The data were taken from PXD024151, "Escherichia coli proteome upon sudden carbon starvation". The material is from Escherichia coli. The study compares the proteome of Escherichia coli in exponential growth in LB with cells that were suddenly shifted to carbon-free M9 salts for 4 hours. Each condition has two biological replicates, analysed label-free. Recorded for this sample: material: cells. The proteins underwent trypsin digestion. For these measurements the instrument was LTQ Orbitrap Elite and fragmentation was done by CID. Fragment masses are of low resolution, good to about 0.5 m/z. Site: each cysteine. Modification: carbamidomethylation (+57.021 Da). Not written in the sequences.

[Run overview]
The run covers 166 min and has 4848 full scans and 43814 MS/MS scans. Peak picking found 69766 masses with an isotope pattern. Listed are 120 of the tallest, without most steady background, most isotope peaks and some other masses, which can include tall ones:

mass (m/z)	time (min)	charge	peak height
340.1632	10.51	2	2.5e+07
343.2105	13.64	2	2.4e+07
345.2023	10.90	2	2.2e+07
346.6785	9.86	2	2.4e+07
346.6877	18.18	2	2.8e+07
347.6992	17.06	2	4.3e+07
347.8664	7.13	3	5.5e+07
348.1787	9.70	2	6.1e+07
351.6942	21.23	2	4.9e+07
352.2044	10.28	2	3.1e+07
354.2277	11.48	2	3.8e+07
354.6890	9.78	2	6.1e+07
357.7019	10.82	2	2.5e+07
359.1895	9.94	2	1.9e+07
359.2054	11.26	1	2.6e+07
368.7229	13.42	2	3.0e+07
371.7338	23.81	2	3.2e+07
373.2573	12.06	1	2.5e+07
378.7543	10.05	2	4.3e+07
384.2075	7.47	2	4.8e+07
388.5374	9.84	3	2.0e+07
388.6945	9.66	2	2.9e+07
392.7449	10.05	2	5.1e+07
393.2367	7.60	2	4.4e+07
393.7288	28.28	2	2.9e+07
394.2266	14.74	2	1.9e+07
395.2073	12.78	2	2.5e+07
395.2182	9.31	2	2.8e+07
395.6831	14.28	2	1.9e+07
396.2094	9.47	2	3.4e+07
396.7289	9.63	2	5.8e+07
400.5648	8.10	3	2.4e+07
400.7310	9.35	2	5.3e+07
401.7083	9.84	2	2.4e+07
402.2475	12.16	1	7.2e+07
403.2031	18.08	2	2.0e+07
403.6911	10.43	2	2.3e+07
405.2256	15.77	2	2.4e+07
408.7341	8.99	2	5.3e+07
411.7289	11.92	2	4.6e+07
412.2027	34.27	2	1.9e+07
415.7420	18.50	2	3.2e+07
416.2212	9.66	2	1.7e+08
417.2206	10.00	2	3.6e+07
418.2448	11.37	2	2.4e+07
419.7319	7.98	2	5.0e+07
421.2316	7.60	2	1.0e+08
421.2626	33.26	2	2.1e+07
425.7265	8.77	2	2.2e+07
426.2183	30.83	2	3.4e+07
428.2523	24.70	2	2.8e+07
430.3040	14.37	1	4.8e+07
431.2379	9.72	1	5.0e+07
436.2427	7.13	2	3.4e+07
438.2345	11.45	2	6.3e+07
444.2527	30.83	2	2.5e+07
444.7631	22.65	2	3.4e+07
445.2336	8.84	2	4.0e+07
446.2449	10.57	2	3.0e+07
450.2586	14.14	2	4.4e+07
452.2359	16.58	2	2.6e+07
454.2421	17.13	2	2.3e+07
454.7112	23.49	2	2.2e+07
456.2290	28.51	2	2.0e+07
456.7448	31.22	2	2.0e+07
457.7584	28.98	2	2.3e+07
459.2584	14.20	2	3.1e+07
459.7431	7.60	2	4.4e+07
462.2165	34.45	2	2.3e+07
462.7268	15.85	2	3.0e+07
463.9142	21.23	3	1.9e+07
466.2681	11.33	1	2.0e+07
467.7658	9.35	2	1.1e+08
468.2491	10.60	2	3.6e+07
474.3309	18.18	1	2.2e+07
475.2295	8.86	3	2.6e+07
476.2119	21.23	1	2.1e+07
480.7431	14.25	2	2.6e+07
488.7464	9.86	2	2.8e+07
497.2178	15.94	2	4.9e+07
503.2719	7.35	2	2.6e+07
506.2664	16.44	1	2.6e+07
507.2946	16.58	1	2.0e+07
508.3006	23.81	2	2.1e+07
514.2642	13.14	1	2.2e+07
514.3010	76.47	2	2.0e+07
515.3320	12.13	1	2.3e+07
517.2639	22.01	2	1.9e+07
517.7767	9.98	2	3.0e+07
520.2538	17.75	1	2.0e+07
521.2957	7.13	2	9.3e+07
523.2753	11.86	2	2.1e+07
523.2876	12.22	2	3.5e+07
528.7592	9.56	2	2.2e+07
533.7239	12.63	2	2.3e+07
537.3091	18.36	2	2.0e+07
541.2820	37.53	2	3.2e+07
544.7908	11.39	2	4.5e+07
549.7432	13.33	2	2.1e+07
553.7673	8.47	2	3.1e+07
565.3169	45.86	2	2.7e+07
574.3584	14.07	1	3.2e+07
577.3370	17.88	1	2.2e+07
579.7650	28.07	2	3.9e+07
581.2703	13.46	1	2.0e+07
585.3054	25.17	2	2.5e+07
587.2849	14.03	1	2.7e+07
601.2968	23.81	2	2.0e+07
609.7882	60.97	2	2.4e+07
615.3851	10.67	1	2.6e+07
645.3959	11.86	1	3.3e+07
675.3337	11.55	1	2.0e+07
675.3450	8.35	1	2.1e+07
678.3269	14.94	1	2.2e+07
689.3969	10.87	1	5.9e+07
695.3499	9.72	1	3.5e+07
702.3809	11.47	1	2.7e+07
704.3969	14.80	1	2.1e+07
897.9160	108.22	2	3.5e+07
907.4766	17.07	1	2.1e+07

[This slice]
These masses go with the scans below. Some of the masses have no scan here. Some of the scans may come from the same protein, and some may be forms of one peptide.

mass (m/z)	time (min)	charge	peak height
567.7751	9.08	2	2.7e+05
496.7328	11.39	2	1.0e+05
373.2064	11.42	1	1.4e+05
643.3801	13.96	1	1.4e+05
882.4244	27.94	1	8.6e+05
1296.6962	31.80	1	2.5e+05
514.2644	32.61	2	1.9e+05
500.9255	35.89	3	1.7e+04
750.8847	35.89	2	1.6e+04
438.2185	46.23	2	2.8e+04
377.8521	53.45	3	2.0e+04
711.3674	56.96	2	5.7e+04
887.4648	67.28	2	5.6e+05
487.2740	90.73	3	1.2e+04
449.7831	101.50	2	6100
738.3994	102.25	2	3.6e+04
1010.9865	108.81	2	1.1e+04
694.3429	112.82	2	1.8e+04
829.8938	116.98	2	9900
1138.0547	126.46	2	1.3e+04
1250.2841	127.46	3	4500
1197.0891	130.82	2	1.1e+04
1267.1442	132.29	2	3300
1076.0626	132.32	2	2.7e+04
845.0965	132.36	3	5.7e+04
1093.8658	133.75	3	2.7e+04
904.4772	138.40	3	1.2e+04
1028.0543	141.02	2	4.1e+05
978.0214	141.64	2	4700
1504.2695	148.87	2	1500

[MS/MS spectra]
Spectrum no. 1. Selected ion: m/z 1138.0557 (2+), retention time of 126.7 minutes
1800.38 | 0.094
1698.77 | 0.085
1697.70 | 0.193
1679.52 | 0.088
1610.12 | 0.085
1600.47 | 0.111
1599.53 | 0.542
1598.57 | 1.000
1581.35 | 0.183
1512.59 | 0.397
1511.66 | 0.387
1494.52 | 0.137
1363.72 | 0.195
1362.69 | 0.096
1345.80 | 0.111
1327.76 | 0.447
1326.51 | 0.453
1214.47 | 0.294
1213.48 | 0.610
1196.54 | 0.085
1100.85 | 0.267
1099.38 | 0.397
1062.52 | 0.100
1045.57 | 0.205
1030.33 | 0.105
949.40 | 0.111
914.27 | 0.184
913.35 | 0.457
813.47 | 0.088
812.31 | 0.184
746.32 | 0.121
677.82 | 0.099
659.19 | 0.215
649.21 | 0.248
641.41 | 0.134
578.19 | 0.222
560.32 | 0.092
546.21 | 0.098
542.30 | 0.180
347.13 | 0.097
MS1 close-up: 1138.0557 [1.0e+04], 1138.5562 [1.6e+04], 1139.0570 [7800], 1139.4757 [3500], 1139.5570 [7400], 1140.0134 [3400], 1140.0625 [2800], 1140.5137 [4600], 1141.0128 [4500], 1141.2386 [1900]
Leading candidate: ESFLTVSGQLNGETYACALSK (confident)
Source protein: Asparagine--tRNA ligase (asnS, P0A8M0)
Matched peaks:
347.13 → y3
560.32 → b5-H2O or y5-H2O
578.19 → b5 or y5
649.21 → y6
659.19 → b6-H2O
746.32 → b7-H2O
812.31 → y7
813.47 → y7+i
913.35 → y8
914.27 → y8+i
949.40 → b9
1062.52 → b10
1099.38 → y10
1213.48 → y11
1214.47 → y11+i
1326.51 → y12
1362.69 → b13
1494.52 → y14-NH3
1511.66 → y14
1512.59 → y14+i
1598.57 → y15
1599.53 → y15+i
1697.70 → y16 or b16

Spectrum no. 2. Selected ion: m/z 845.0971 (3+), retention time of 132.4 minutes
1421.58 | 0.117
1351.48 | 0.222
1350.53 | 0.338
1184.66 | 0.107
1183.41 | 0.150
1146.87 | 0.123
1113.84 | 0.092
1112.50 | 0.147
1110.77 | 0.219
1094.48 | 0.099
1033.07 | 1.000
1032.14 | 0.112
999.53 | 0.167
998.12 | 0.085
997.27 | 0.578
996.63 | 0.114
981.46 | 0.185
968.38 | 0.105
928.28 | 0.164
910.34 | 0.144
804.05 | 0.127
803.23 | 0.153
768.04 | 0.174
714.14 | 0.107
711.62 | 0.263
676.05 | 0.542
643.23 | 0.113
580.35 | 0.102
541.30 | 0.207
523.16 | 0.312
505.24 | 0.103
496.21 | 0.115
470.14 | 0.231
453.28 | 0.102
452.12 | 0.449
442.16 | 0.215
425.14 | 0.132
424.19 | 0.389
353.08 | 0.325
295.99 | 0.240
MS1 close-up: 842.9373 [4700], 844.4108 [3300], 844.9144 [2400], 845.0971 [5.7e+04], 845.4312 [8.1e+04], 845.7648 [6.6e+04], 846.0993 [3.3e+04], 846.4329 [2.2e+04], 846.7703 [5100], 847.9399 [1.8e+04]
Leading candidate: ELAGVAGCAVAIAPPEMYIDMAKR (probable)
Source protein: Triosephosphate isomerase (tpiA, P0A860)
Matched peaks:
295.99 → b3-H2O
353.08 → b4-H2O
442.16 → a5
452.12 → b5-H2O
453.28 → b5-H2O+i
470.14 → b5
505.24 → y4
523.16 → b6-H2O
541.30 → b6
676.05 → y11(2+)
711.62 → y12(2+)
768.04 → y13(2+)
803.23 → y14(2+)
910.34 → b10-H2O
928.28 → b10
968.38 → y17(2+)
981.46 → b11-H2O
997.27 → y18(2+)
999.53 → b11
1094.48 → b12-H2O
1110.77 → y21(2+)
1112.50 → b12
1183.41 → b13
1350.53 → y11
1351.48 → y11+i
1421.58 → y12

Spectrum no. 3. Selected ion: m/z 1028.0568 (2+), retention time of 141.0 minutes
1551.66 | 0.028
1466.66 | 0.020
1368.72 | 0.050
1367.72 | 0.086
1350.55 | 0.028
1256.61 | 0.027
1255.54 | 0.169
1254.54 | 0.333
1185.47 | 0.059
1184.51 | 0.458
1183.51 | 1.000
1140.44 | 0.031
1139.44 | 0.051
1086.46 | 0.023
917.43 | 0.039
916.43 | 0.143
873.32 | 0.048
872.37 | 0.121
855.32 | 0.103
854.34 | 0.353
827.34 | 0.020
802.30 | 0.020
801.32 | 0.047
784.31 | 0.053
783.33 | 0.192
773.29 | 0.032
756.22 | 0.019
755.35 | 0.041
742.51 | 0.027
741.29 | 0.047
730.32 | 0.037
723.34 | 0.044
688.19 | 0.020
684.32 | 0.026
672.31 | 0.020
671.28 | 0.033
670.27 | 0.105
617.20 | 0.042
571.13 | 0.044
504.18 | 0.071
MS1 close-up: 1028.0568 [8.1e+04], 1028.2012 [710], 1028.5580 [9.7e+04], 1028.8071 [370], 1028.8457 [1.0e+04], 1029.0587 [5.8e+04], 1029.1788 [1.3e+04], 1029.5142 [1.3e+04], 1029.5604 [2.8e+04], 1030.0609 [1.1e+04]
Leading candidate: TVAAMDVLAPGIGEIIGGSQR (probable)
Source protein: Asparagine--tRNA ligase (asnS, P0A8M0)
Matched peaks:
504.18 → y5
571.13 → b6-H2O
617.20 → y6
670.27 → b7-H2O
671.28 → b7-H2O+i
684.32 → y14(2+)
688.19 → b7
730.32 → y7
773.29 → a8
783.33 → b8-H2O
801.32 → b8
802.30 → b8+i
854.34 → b9-H2O
855.32 → b9-H2O+i
872.37 → b9
873.32 → b9+i
916.43 → y9
917.43 → y9+i
1086.46 → y11
1139.44 → b12
1140.44 → b12+i
1183.51 → y12
1184.51 → y12+i
1254.54 → y13
1255.54 → y13+i
1350.55 → y14-NH3
1367.72 → y14
1368.72 → y14+i
1466.66 → y15
1551.66 → b16

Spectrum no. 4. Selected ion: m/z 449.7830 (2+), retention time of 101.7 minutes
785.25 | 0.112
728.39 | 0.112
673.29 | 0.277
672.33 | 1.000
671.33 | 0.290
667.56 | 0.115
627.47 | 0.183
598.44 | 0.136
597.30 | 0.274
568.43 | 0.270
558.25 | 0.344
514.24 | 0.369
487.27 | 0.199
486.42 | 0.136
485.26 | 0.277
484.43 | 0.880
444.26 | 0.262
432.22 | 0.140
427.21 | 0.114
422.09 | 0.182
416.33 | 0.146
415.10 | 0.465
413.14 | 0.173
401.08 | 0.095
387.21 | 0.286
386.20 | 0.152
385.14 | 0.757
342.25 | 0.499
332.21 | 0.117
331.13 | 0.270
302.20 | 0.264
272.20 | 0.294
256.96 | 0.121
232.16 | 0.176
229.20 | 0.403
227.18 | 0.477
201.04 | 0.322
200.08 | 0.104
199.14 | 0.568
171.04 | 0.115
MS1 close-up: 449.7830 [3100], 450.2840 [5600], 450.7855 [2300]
Leading candidate: IGMLVLPR (confident)
Source protein: Probable lipid II flippase MurJ (murJ, P0AF17)
Matched peaks:
171.04 → b2
272.20 → y2
302.20 → b3
385.14 → y3
386.20 → y3+i
415.10 → b4
484.43 → y4
485.26 → y4+i
514.24 → b5
597.30 → y5
598.44 → y5+i
627.47 → b6
728.39 → y6
785.25 → y7

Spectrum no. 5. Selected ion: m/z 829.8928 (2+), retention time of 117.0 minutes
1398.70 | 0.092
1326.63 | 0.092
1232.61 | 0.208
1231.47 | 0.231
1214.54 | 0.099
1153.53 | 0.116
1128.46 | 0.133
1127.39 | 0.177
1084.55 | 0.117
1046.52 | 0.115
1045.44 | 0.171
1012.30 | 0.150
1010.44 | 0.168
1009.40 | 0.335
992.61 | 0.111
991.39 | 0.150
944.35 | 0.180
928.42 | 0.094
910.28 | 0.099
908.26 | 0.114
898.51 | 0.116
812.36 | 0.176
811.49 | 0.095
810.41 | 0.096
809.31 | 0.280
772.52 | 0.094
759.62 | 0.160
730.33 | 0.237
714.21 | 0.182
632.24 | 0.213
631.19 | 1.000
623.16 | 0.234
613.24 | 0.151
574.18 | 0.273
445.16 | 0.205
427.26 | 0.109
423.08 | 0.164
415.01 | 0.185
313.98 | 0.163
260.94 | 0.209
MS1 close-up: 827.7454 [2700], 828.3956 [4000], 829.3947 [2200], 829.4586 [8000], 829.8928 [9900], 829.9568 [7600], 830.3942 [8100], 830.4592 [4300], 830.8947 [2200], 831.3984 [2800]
Leading candidate: (+26.02)-DFGSVDNFKAEFEK (likely)
Source protein: Superoxide dismutase [Mn] (sodA, P66828), if the peptide is right
Matched peaks:
260.94 → a2
415.01 → b4-H2O
423.08 → y3
623.16 → y5
898.51 → y7
908.26 → b8
1012.30 → y8
1127.39 → y9
1128.46 → y9+i

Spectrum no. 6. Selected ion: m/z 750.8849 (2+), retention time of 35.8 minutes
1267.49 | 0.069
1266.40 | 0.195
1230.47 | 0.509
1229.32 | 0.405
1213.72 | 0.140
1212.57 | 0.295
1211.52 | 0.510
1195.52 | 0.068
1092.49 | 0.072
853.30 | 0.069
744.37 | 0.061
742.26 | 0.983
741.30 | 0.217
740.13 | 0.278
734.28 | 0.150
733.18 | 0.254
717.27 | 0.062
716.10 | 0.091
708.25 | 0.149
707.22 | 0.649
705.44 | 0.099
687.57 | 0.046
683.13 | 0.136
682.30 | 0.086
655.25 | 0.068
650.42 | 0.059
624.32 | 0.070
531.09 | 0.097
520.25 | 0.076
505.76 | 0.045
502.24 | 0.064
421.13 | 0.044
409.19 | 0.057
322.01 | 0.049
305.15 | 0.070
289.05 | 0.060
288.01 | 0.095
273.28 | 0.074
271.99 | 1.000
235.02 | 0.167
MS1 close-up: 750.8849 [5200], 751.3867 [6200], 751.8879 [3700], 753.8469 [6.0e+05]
Leading candidate: HPADQVIPQQDPR (confident)
Source protein: 5'/3'-nucleotidase SurE (surE, P0A842)
Matched peaks:
235.02 → b2
271.99 → y2
288.01 → b3-H2O
421.13 → b4
531.09 → b5-H2O
682.30 → y12(2+)
733.18 → a7
740.13 → y6
853.30 → y7
1195.52 → y10
1229.32 → b11
1266.40 → y11
1267.49 → y11+i

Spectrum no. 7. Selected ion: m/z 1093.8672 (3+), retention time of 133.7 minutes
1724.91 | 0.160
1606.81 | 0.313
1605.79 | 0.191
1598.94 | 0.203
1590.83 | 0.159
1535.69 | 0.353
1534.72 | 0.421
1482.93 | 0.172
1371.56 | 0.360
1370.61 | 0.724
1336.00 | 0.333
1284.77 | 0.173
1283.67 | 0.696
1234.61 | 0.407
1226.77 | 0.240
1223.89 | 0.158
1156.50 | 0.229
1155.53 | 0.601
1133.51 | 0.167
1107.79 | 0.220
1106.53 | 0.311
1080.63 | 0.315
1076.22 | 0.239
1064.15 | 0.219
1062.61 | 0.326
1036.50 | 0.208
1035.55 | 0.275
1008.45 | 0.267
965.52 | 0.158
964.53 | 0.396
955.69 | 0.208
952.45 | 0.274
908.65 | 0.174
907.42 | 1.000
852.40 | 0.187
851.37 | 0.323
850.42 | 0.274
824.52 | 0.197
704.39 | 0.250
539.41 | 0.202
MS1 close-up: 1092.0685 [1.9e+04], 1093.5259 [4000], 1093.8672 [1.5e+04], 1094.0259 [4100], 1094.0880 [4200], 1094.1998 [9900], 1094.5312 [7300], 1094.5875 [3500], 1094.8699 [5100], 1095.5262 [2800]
Leading candidate: EAEGSHIM(+15.99)LGAQNVDLNLSGAFTGETSAAMLK isolated at M+1 (possible)
Source protein: Triosephosphate isomerase (tpiA, P0A860), if the peptide is right
Matched peaks:
704.39 → y7-NH3
850.42 → y8
907.42 → y9
1008.45 → y10
1062.61 → b21(2+)
1155.53 → y11
1156.50 → y11+i
1226.77 → y12
1283.67 → y13
1284.77 → y13+i
1370.61 → y14
1371.56 → y14+i

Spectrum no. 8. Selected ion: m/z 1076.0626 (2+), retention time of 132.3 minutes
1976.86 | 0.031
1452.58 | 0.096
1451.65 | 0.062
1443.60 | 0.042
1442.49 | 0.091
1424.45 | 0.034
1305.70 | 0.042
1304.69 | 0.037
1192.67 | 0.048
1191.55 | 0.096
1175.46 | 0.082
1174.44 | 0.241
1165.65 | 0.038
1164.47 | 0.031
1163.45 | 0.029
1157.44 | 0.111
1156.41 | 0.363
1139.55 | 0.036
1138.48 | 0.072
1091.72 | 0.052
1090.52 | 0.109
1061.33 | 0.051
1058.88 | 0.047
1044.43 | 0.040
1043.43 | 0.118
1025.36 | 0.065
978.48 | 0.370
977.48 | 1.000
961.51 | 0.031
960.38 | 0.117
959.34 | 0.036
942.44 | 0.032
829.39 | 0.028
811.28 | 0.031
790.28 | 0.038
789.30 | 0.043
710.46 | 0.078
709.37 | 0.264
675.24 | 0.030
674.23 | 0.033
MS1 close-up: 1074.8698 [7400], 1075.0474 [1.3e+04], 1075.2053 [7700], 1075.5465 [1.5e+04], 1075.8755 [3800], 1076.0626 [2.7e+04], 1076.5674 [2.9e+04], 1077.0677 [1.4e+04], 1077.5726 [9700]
Leading candidate: LDAEGETMLTIPGNPPNLLR (probable)
Source protein: Oligopeptide transport ATP-binding protein OppD (oppD, P76027)
Matched peaks:
709.37 → y6
710.46 → y6+i
942.44 → b9-H2O
959.34 → y9-H2O
960.38 → b9 or y9-NH3
977.48 → y9
978.48 → y9+i
1043.43 → b10-H2O
1044.43 → b10-H2O+i
1061.33 → b10
1090.52 → y10
1091.72 → y10+i
1156.41 → b11-H2O
1157.44 → b11-H2O+i
1174.44 → b11
1175.46 → b11+i
1191.55 → y11
1192.67 → y11+i
1304.69 → y12
1424.45 → b14-H2O
1442.49 → b14
1443.60 → b14+i
1976.86 → b19

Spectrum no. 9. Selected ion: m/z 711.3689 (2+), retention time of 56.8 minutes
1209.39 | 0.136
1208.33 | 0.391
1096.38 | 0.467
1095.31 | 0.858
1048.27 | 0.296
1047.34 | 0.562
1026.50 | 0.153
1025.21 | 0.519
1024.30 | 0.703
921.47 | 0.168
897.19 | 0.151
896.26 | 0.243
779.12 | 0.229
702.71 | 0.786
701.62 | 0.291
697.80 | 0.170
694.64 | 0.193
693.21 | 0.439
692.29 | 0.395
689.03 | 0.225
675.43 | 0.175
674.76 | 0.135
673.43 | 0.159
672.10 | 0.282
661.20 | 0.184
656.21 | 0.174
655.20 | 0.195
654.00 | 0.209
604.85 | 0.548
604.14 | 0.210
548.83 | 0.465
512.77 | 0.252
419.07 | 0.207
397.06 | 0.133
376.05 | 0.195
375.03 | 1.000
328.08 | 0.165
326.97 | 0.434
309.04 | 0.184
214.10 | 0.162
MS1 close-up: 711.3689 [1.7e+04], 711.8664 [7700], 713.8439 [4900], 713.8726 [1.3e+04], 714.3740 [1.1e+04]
Leading candidate: unidentified

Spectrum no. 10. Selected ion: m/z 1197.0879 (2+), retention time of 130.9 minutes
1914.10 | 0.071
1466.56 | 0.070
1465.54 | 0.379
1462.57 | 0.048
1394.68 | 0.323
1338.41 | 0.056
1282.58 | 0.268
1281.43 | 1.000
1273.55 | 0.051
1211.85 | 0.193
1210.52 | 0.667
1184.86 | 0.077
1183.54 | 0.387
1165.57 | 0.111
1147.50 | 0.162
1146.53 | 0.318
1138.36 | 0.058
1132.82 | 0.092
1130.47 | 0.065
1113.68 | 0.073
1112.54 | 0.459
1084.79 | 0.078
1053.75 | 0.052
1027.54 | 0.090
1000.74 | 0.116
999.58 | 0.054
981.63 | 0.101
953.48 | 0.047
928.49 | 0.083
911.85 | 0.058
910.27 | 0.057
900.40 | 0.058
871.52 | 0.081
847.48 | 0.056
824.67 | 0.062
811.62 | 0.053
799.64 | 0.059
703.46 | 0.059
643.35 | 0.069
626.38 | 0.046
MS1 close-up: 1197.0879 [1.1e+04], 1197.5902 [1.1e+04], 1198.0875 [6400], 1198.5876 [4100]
Leading candidate: ELAGVAGCAVAIAPPEM(+15.99)YIDMAK (possible) / ELAGVAGCAVAIAPPEMYIDM(+15.99)AK (possible)
The peaks do not settle the modification site.
Source protein: Triosephosphate isomerase (tpiA, P0A860)
Matched peaks for the first candidate:
900.40 → a10
910.27 → b10-H2O
928.49 → b10
953.48 → y18-H2O(2+)
981.63 → b11-H2O
999.58 → b11
1112.54 → b12
1113.68 → b12+i
1132.82 → y22(2+)
1165.57 → b13-H2O
1183.54 → b13
1210.52 → y10
1281.43 → y11
1282.58 → y11+i
1394.68 → y12
1465.54 → y13
1466.56 → y13+i

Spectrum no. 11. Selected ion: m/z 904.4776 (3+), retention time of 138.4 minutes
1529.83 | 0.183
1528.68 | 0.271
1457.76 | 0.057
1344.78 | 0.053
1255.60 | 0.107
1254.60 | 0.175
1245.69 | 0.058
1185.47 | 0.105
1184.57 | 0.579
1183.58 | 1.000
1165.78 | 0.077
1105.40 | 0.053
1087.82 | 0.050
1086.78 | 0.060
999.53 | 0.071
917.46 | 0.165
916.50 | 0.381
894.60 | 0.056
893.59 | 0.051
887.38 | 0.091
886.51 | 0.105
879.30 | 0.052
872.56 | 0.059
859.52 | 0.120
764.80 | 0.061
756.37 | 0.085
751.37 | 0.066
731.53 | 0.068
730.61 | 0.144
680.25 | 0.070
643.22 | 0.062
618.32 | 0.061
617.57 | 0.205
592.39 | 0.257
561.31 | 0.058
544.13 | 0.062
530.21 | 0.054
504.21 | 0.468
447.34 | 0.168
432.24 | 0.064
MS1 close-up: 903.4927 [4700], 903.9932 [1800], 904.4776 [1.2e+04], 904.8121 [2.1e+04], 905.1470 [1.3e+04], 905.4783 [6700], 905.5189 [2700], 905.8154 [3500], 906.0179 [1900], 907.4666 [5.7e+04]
Against scan 3, this peptide measures about 656.31 Da heavier. Shared peaks include that scan's y5, y6, y7, y9, y11, y12 and y13. Shifted by that mass: that scan's b7 to 1344.78 (b13 here), b8 to 1457.76 (b14 here), b9 to 1528.68 (b15 here).
Leading candidate: LNEDGKTVAAMDVLAPGIGEIIGGSQR (probable)
Source protein: Asparagine--tRNA ligase (asnS, P0A8M0)
Matched peaks:
447.34 → y4
504.21 → y5
544.13 → y11(2+)
592.39 → y12(2+)
617.57 → y6
730.61 → y7
731.53 → y7+i
756.37 → b15-NH3(2+) or b15-H2O(2+)
764.80 → b15(2+)
859.52 → y8
916.50 → y9
917.46 → y9+i
999.53 → b10
1086.78 → y11
1087.82 → y11+i
1165.78 → y12-H2O
1183.58 → y12
1184.57 → y12+i
1245.69 → b12
1254.60 → y13
1255.60 → y13+i
1344.78 → b13
1457.76 → b14
1528.68 → b15
1529.83 → b15+i

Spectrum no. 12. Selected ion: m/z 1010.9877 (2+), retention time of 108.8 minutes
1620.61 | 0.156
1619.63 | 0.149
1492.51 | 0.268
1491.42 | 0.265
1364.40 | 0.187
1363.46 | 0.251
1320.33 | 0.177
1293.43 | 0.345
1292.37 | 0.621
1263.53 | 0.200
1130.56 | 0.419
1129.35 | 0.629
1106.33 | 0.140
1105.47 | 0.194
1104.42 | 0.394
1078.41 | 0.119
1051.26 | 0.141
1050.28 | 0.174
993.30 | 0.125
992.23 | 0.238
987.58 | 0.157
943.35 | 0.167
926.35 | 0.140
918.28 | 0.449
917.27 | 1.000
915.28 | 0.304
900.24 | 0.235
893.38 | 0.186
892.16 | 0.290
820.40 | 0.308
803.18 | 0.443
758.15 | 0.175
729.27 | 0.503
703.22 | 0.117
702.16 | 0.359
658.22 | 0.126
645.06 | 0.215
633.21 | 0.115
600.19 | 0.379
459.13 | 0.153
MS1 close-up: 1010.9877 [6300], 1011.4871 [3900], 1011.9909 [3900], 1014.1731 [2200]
Leading candidate: MQAAGAQAYLVNTGWN(-17.03)GTGK (likely)
Source protein: Phosphoenolpyruvate carboxykinase (ATP) (pckA, P22259), if the peptide is right
Matched peaks:
459.13 → y5 or b5
645.06 → y6
658.22 → b7
702.16 → y7
703.22 → y7+i
729.27 → b8
803.18 → y8
892.16 → b9
900.24 → y9-NH3
917.27 → y9
918.28 → y9+i
1104.42 → b11
1105.47 → b11+i
1129.35 → y11
1292.37 → y12
1293.43 → y12+i
1363.46 → y13
1364.40 → y13+i
1491.42 → y14
1492.51 → y14+i
1619.63 → y16
1620.61 → y16+i

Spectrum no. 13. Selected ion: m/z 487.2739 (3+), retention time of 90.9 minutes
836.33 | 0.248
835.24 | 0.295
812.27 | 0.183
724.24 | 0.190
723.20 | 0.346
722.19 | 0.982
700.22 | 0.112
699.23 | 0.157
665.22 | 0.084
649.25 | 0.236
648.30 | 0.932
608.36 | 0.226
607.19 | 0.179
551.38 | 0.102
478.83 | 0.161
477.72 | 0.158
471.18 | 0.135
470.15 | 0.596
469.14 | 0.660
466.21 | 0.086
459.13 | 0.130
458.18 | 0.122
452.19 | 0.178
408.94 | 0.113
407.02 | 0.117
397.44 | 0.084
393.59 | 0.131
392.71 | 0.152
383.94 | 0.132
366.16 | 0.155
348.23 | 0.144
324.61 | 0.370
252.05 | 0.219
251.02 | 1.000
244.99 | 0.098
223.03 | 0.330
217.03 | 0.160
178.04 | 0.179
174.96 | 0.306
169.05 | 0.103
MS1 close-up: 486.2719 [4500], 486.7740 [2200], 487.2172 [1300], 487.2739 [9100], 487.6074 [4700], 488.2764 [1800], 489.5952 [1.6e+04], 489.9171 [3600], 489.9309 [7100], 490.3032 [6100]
Leading candidate: MLKPDNLPVTFGK (confident)
Source protein: ADP-ribose pyrophosphatase (nudF, P83843)
Matched peaks:
217.03 → a2
244.99 → b2
324.61 → y6(2+)
452.19 → y4
608.36 → y11(2+)
648.30 → y6
649.25 → y6+i
699.23 → b6
812.27 → b7

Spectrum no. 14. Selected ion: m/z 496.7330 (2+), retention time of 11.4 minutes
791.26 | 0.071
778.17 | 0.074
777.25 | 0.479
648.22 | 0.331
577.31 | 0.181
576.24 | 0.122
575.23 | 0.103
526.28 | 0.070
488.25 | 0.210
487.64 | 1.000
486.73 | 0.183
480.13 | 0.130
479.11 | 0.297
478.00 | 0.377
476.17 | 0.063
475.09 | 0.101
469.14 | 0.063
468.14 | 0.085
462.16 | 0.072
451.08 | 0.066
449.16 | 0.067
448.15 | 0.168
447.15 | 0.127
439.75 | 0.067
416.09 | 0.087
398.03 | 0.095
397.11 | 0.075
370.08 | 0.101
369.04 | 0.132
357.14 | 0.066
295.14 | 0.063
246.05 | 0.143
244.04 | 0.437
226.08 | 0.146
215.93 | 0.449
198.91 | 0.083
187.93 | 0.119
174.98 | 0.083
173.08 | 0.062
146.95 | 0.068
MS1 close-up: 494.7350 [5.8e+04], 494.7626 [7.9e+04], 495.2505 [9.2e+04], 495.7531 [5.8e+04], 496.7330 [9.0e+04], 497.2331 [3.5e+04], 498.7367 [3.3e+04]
Leading candidate: NTEATDDVK (confident)
Source protein: Iron-sulfur cluster assembly protein SufB (sufB, P77522)
Matched peaks:
146.95 → y1
187.93 → a2
198.91 → b2-NH3
215.93 → b2
246.05 → y2
398.03 → b4-H2O
416.09 → b4
439.75 → y8(2+)
487.64 → precursor-H2O(2+)
577.31 → y5
648.22 → y6
777.25 → y7
778.17 → y7+i

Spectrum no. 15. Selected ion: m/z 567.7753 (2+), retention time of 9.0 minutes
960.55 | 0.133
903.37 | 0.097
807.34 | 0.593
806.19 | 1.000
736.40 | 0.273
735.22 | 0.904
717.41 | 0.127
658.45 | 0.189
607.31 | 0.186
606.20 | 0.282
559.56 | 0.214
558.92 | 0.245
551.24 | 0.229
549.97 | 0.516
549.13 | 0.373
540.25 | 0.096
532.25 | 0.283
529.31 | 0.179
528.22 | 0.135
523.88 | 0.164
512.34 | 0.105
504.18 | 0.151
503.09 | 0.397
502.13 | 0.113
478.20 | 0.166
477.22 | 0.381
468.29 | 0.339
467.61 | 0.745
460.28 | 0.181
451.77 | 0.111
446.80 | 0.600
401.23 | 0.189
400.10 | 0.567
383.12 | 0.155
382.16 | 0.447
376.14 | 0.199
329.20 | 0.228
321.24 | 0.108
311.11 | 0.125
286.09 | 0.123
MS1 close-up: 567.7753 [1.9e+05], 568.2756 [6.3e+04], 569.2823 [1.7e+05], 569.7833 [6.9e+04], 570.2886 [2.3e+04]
Leading candidate: AEKAEETSNR (confident)
Source protein: Protein YdgH (ydgH, P76177)
Matched peaks:
311.11 → b3-H2O
329.20 → b3
376.14 → y3
382.16 → b4-H2O
400.10 → b4
401.23 → b4+i
467.61 → y8(2+)
477.22 → y4
478.20 → y4+i
512.34 → b5-NH3
529.31 → b5
532.25 → y9(2+)
558.92 → precursor-H2O(2+)
606.20 → y5
658.45 → b6
735.22 → y6
736.40 → y6+i
806.19 → y7
807.34 → y7+i
960.55 → b9

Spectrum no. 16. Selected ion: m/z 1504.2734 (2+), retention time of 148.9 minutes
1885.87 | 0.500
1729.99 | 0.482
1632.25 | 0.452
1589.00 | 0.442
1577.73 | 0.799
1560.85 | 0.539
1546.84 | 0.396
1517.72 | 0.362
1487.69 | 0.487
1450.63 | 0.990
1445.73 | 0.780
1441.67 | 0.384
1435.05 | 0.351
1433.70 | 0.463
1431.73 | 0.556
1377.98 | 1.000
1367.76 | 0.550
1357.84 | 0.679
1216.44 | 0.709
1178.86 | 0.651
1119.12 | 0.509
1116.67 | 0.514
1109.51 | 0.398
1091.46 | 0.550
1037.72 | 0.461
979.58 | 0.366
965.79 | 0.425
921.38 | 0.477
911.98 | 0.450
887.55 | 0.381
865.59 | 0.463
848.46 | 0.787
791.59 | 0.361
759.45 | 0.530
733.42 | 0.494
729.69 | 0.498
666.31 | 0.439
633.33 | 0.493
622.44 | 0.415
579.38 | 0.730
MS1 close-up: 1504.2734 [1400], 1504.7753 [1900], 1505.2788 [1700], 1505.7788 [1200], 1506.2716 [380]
Leading candidate: (-17.03)-QLAPWSPQPDKAEQAAQSLLDQYAQLK (probable)
Source protein: Vitamin B12-binding protein (btuF, Q8X8Z0)
Matched peaks:
579.38 → b5
622.44 → y5
666.31 → b6
865.59 → y7
1091.46 → y9
1178.86 → y10
1377.98 → y12
1431.73 → b13

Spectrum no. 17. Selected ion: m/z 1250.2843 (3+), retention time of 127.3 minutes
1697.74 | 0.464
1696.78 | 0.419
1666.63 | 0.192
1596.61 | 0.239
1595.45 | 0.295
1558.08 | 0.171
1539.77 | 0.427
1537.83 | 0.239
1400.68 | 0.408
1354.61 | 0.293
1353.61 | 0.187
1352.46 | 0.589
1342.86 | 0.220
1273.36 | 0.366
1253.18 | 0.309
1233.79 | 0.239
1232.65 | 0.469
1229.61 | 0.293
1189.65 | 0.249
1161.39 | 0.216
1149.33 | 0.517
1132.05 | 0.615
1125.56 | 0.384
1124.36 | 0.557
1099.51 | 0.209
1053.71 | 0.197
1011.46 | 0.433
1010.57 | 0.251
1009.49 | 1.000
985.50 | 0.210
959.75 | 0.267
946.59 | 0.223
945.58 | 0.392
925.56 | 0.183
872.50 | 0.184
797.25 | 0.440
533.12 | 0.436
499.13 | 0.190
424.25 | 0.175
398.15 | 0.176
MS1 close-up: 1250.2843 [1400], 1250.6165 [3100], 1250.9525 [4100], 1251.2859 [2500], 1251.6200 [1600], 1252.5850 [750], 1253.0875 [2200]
Leading candidate: VVASPGQGQQFEIQASKVEVAGWVEDPDTYPM(+15.99)AAK (probable)
Source protein: Asparagine--tRNA ligase (asnS, P0A8M0)
Matched peaks:
533.12 → y5
797.25 → y7
1009.49 → y9
1010.57 → y9+i
1099.51 → b11
1124.36 → y10
1352.46 → y12
1353.61 → y12+i
1595.45 → y14
1596.61 → y14+i
1666.63 → y15
1696.78 → y31(2+)

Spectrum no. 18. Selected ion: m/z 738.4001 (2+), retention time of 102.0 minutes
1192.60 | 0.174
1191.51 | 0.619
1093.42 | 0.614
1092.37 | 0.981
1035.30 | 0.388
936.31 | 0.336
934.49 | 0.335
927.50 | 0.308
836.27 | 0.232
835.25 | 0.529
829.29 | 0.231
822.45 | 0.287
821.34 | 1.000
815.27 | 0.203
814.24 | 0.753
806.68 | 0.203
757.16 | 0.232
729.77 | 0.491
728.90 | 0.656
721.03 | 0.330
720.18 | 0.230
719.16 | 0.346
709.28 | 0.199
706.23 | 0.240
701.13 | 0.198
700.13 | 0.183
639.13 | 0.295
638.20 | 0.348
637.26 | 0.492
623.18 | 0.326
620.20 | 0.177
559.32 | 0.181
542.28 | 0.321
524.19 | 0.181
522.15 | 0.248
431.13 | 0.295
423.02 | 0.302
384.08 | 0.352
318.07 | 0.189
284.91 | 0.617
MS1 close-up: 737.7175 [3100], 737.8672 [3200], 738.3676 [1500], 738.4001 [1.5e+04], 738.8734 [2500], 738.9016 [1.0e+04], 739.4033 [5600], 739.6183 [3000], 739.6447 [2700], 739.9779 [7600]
Leading candidate: GQVVGTIDFQLNGK (confident)
Source protein: D-alanyl-D-alanine carboxypeptidase DacC (dacC, P08506)
Matched peaks:
284.91 → b3
318.07 → y3
384.08 → b4
423.02 → b5-H2O
431.13 → y4
524.19 → b6-H2O
542.28 → b6
559.32 → y5
706.23 → y6
728.90 → precursor-H2O(2+)
821.34 → y7
822.45 → y7+i
934.49 → y8
1035.30 → y9
1092.37 → y10
1093.42 → y10+i
1191.51 → y11
1192.60 → y11+i

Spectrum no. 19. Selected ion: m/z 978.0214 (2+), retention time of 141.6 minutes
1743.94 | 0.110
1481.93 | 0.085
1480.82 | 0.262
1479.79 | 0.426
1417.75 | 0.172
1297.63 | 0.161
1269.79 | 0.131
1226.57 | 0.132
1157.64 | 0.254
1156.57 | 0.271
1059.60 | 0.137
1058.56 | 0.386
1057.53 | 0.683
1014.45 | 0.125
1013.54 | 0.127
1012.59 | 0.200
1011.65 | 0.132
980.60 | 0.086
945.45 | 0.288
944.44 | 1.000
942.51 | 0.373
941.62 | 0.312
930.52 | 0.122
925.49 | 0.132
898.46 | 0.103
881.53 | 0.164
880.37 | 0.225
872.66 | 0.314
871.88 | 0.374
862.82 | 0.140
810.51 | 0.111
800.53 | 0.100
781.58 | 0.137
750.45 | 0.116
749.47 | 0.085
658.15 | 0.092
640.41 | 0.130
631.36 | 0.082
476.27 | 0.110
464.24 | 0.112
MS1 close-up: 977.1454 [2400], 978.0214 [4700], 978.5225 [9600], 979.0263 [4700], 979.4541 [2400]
Leading candidate: EGMSAPLLVLPESGGAWLK (probable)
Source protein: RecBCD enzyme subunit RecC (recC, P07648)
Matched peaks:
476.27 → b5
631.36 → y6
810.51 → y16-H2O(2+)
880.37 → b9-H2O
881.53 → b9-H2O+i
898.46 → b9
944.44 → y9
945.45 → y9+i
1011.65 → b10
1057.53 → y10
1058.56 → y10+i
1156.57 → y11
1269.79 → y12
1479.79 → y14
1480.82 → y14+i

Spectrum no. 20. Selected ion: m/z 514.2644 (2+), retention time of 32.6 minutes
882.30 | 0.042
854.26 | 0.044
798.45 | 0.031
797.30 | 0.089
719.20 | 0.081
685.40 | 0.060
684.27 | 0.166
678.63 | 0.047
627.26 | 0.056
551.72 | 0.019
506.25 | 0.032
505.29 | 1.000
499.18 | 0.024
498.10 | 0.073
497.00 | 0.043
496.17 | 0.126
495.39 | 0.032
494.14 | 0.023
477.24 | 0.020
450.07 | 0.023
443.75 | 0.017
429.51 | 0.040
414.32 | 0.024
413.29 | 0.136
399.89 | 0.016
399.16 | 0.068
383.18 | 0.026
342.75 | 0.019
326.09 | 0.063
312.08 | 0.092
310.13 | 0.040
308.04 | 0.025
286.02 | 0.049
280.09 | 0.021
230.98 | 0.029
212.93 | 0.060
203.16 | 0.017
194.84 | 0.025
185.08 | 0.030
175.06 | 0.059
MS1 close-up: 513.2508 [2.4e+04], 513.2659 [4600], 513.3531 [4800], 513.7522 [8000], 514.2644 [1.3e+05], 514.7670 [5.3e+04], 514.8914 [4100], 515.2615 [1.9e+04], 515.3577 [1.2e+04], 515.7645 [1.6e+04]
Leading candidate: ETLGDVTHR (confident)
Source protein: Signal peptidase I (lepB, P00803)
Matched peaks:
175.06 → y1
212.93 → b2-H2O
230.98 → b2
312.08 → y2
326.09 → b3-H2O
383.18 → b4-H2O
399.16 → y7(2+)
413.29 → y3
414.32 → y3+i
494.14 → y4-H2O
498.10 → b5-H2O
499.18 → b5-H2O+i
505.29 → precursor-H2O(2+)
627.26 → y5
684.27 → y6
685.40 → y6+i
797.30 → y7
798.45 → y7+i

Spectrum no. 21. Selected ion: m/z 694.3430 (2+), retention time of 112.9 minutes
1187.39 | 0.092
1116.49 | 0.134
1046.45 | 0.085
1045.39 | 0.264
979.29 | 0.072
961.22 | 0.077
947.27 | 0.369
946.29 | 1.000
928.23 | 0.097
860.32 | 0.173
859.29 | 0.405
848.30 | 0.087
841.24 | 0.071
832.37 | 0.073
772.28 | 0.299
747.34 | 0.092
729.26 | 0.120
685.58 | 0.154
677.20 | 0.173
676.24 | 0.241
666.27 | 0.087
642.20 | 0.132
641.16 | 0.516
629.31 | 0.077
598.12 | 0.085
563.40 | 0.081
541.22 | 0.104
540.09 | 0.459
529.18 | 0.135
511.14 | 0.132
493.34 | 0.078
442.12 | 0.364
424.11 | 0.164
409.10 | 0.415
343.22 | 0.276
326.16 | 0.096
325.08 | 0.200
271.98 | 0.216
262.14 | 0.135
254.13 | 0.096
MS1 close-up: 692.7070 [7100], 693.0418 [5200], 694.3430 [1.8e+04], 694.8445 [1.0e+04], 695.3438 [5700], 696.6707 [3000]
Leading candidate: SLAAVSSMTMFSR (confident)
Source protein: Probable lipid II flippase MurJ (murJ, P0AF17)
Matched peaks:
254.13 → b3-H2O
262.14 → y2
271.98 → b3
325.08 → b4-H2O
343.22 → b4
409.10 → y3
424.11 → b5-H2O
442.12 → b5
511.14 → b6-H2O
529.18 → b6
540.09 → y4
541.22 → y4+i
598.12 → b7-H2O
641.16 → y5
642.20 → y5+i
729.26 → b8-H2O
747.34 → b8
772.28 → y6
841.24 → y7-H2O
848.30 → b9
859.29 → y7
860.32 → y7+i
928.23 → y8-H2O
946.29 → y8
947.27 → y8+i
961.22 → b10-H2O
979.29 → b10
1045.39 → y9
1046.45 → y9+i
1116.49 → y10
1187.39 → y11

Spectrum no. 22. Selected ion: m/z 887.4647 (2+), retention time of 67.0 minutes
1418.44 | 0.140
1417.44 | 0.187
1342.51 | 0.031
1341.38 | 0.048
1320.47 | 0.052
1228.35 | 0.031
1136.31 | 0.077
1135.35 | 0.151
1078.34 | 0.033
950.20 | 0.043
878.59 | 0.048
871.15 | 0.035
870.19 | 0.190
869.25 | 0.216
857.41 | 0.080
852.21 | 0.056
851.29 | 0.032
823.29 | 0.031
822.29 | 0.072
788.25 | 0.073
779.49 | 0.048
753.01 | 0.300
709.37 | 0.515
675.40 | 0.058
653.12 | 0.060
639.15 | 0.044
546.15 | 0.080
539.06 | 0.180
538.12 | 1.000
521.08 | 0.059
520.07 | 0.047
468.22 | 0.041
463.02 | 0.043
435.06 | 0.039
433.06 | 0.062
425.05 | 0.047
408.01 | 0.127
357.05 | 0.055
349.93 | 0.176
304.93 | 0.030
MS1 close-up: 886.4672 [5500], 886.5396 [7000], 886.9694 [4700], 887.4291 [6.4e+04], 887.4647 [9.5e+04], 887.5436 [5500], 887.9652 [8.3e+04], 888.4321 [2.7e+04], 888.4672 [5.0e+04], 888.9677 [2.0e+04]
Leading candidate: VVASPGQGQQFEIQASK (confident)
Source protein: Asparagine--tRNA ligase (asnS, P0A8M0)
Matched peaks:
304.93 → y3
357.05 → b4
433.06 → y4
546.15 → y5
639.15 → b7
675.40 → y6
709.37 → y13(2+)
753.01 → y14(2+)
788.25 → y15(2+)
822.29 → y7
823.29 → y7+i
950.20 → y8
1078.34 → y9
1135.35 → y10
1136.31 → y10+i
1228.35 → b12
1320.47 → y12
1341.38 → b13
1342.51 → b13+i
1417.44 → y13
1418.44 → y13+i

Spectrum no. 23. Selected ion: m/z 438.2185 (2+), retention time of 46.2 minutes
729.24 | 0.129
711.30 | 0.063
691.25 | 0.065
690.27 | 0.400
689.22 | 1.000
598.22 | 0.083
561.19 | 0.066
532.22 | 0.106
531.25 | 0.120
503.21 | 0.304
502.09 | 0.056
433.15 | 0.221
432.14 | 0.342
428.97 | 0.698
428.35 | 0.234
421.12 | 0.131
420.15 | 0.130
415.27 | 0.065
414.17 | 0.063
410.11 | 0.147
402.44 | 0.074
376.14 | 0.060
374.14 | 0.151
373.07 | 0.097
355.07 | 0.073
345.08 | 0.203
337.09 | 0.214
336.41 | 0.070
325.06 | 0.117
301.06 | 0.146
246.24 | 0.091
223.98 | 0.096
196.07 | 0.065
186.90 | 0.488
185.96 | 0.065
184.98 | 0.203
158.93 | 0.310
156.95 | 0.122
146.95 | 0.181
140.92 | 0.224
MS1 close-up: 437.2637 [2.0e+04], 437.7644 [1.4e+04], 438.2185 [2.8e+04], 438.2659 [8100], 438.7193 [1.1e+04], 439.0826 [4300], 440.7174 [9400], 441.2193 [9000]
Leading candidate: ADWEQVK (confident)
Source protein: Protein InaA (inaA, P27294)
Matched peaks:
146.95 → y1
186.90 → b2
246.24 → y2
345.08 → a3
355.07 → b3-H2O
373.07 → b3
374.14 → y3
428.97 → precursor-H2O(2+)
502.09 → b4
503.21 → y4
689.22 → y5
690.27 → y5+i
711.30 → b6-H2O
729.24 → b6

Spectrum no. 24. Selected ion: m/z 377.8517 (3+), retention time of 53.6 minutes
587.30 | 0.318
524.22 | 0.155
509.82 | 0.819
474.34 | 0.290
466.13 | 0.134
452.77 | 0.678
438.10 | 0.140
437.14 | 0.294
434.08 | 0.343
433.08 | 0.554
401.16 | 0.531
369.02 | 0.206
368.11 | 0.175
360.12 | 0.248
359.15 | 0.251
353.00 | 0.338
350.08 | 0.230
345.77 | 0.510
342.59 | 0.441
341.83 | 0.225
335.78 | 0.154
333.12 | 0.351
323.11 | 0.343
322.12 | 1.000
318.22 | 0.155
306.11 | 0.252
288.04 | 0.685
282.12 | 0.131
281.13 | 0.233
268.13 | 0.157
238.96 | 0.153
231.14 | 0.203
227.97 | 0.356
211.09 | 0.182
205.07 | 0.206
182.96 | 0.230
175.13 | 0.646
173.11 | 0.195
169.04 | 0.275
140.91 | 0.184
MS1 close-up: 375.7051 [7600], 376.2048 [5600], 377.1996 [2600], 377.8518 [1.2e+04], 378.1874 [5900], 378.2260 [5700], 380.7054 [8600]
Leading candidate: INFHDAGAMR (confident)
Source protein: Probable lipid II flippase MurJ (murJ, P0AF17)
Matched peaks:
175.13 → y1
211.09 → b2-NH3
227.97 → b2
288.04 → y2-H2O
306.11 → y2
350.08 → b6(2+)
359.15 → y3-H2O
452.77 → y8(2+)
509.82 → y9(2+)

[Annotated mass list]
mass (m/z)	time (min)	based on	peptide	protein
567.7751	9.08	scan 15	AEKAEETSNR	ydgH
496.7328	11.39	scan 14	NTEATDDVK	sufB
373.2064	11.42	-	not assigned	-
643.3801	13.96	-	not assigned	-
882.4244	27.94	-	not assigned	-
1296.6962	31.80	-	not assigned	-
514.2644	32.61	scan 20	ETLGDVTHR	lepB
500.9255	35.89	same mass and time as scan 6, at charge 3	HPADQVIPQQDPR	surE
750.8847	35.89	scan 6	HPADQVIPQQDPR	surE
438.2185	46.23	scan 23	ADWEQVK	inaA
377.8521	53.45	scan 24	INFHDAGAMR	murJ
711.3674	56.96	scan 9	not assigned	-
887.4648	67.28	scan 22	VVASPGQGQQFEIQASK	asnS
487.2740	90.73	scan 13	MLKPDNLPVTFGK	nudF
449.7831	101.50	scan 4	IGMLVLPR	murJ
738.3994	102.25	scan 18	GQVVGTIDFQLNGK	dacC
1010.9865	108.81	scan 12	MQAAGAQAYLVNTGWN(-17.03)GTGK (uncertain)	pckA, if the peptide is right
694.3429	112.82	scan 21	SLAAVSSMTMFSR	murJ
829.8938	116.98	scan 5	(+26.02)-DFGSVDNFKAEFEK (uncertain)	sodA, if the peptide is right
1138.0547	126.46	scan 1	ESFLTVSGQLNGETYACALSK	asnS
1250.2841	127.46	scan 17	VVASPGQGQQFEIQASKVEVAGWVEDPDTYPM(+15.99)AAK	asnS
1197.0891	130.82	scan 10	ELAGVAGCAVAIAPPEM(+15.99)YIDMAK (site uncertain)	tpiA
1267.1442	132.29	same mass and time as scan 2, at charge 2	ELAGVAGCAVAIAPPEMYIDMAKR	tpiA
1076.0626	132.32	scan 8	LDAEGETMLTIPGNPPNLLR	oppD
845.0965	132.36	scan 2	ELAGVAGCAVAIAPPEMYIDMAKR	tpiA
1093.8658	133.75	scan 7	EAEGSHIM(+15.99)LGAQNVDLNLSGAFTGETSAAMLK isolated at M+1 (uncertain)	tpiA, if the peptide is right
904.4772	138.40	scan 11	LNEDGKTVAAMDVLAPGIGEIIGGSQR	asnS
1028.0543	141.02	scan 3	TVAAMDVLAPGIGEIIGGSQR	asnS
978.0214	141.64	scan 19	EGMSAPLLVLPESGGAWLK	recC
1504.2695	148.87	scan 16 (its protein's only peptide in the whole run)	(-17.03)-QLAPWSPQPDKAEQAAQSLLDQYAQLK	btuF (rests on one peptide)

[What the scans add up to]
- Scans 1, 3, 11, 17 and 22: 5 peptides of Asparagine--tRNA ligase (asnS, P0A8M0). These scans cover residues 80-114, 205-225 and 370-396 of its 466 residues.
- Scans 2 and 10: 2 peptides of Triosephosphate isomerase (tpiA, P0A860). These scans cover residues 29-52 of its 255 residues. Scan 7 may belong here too.
- Scans 4, 21 and 24: 3 peptides of Probable lipid II flippase MurJ (murJ, P0AF17). These scans cover residues 6-18 and 211-228 of its 511 residues.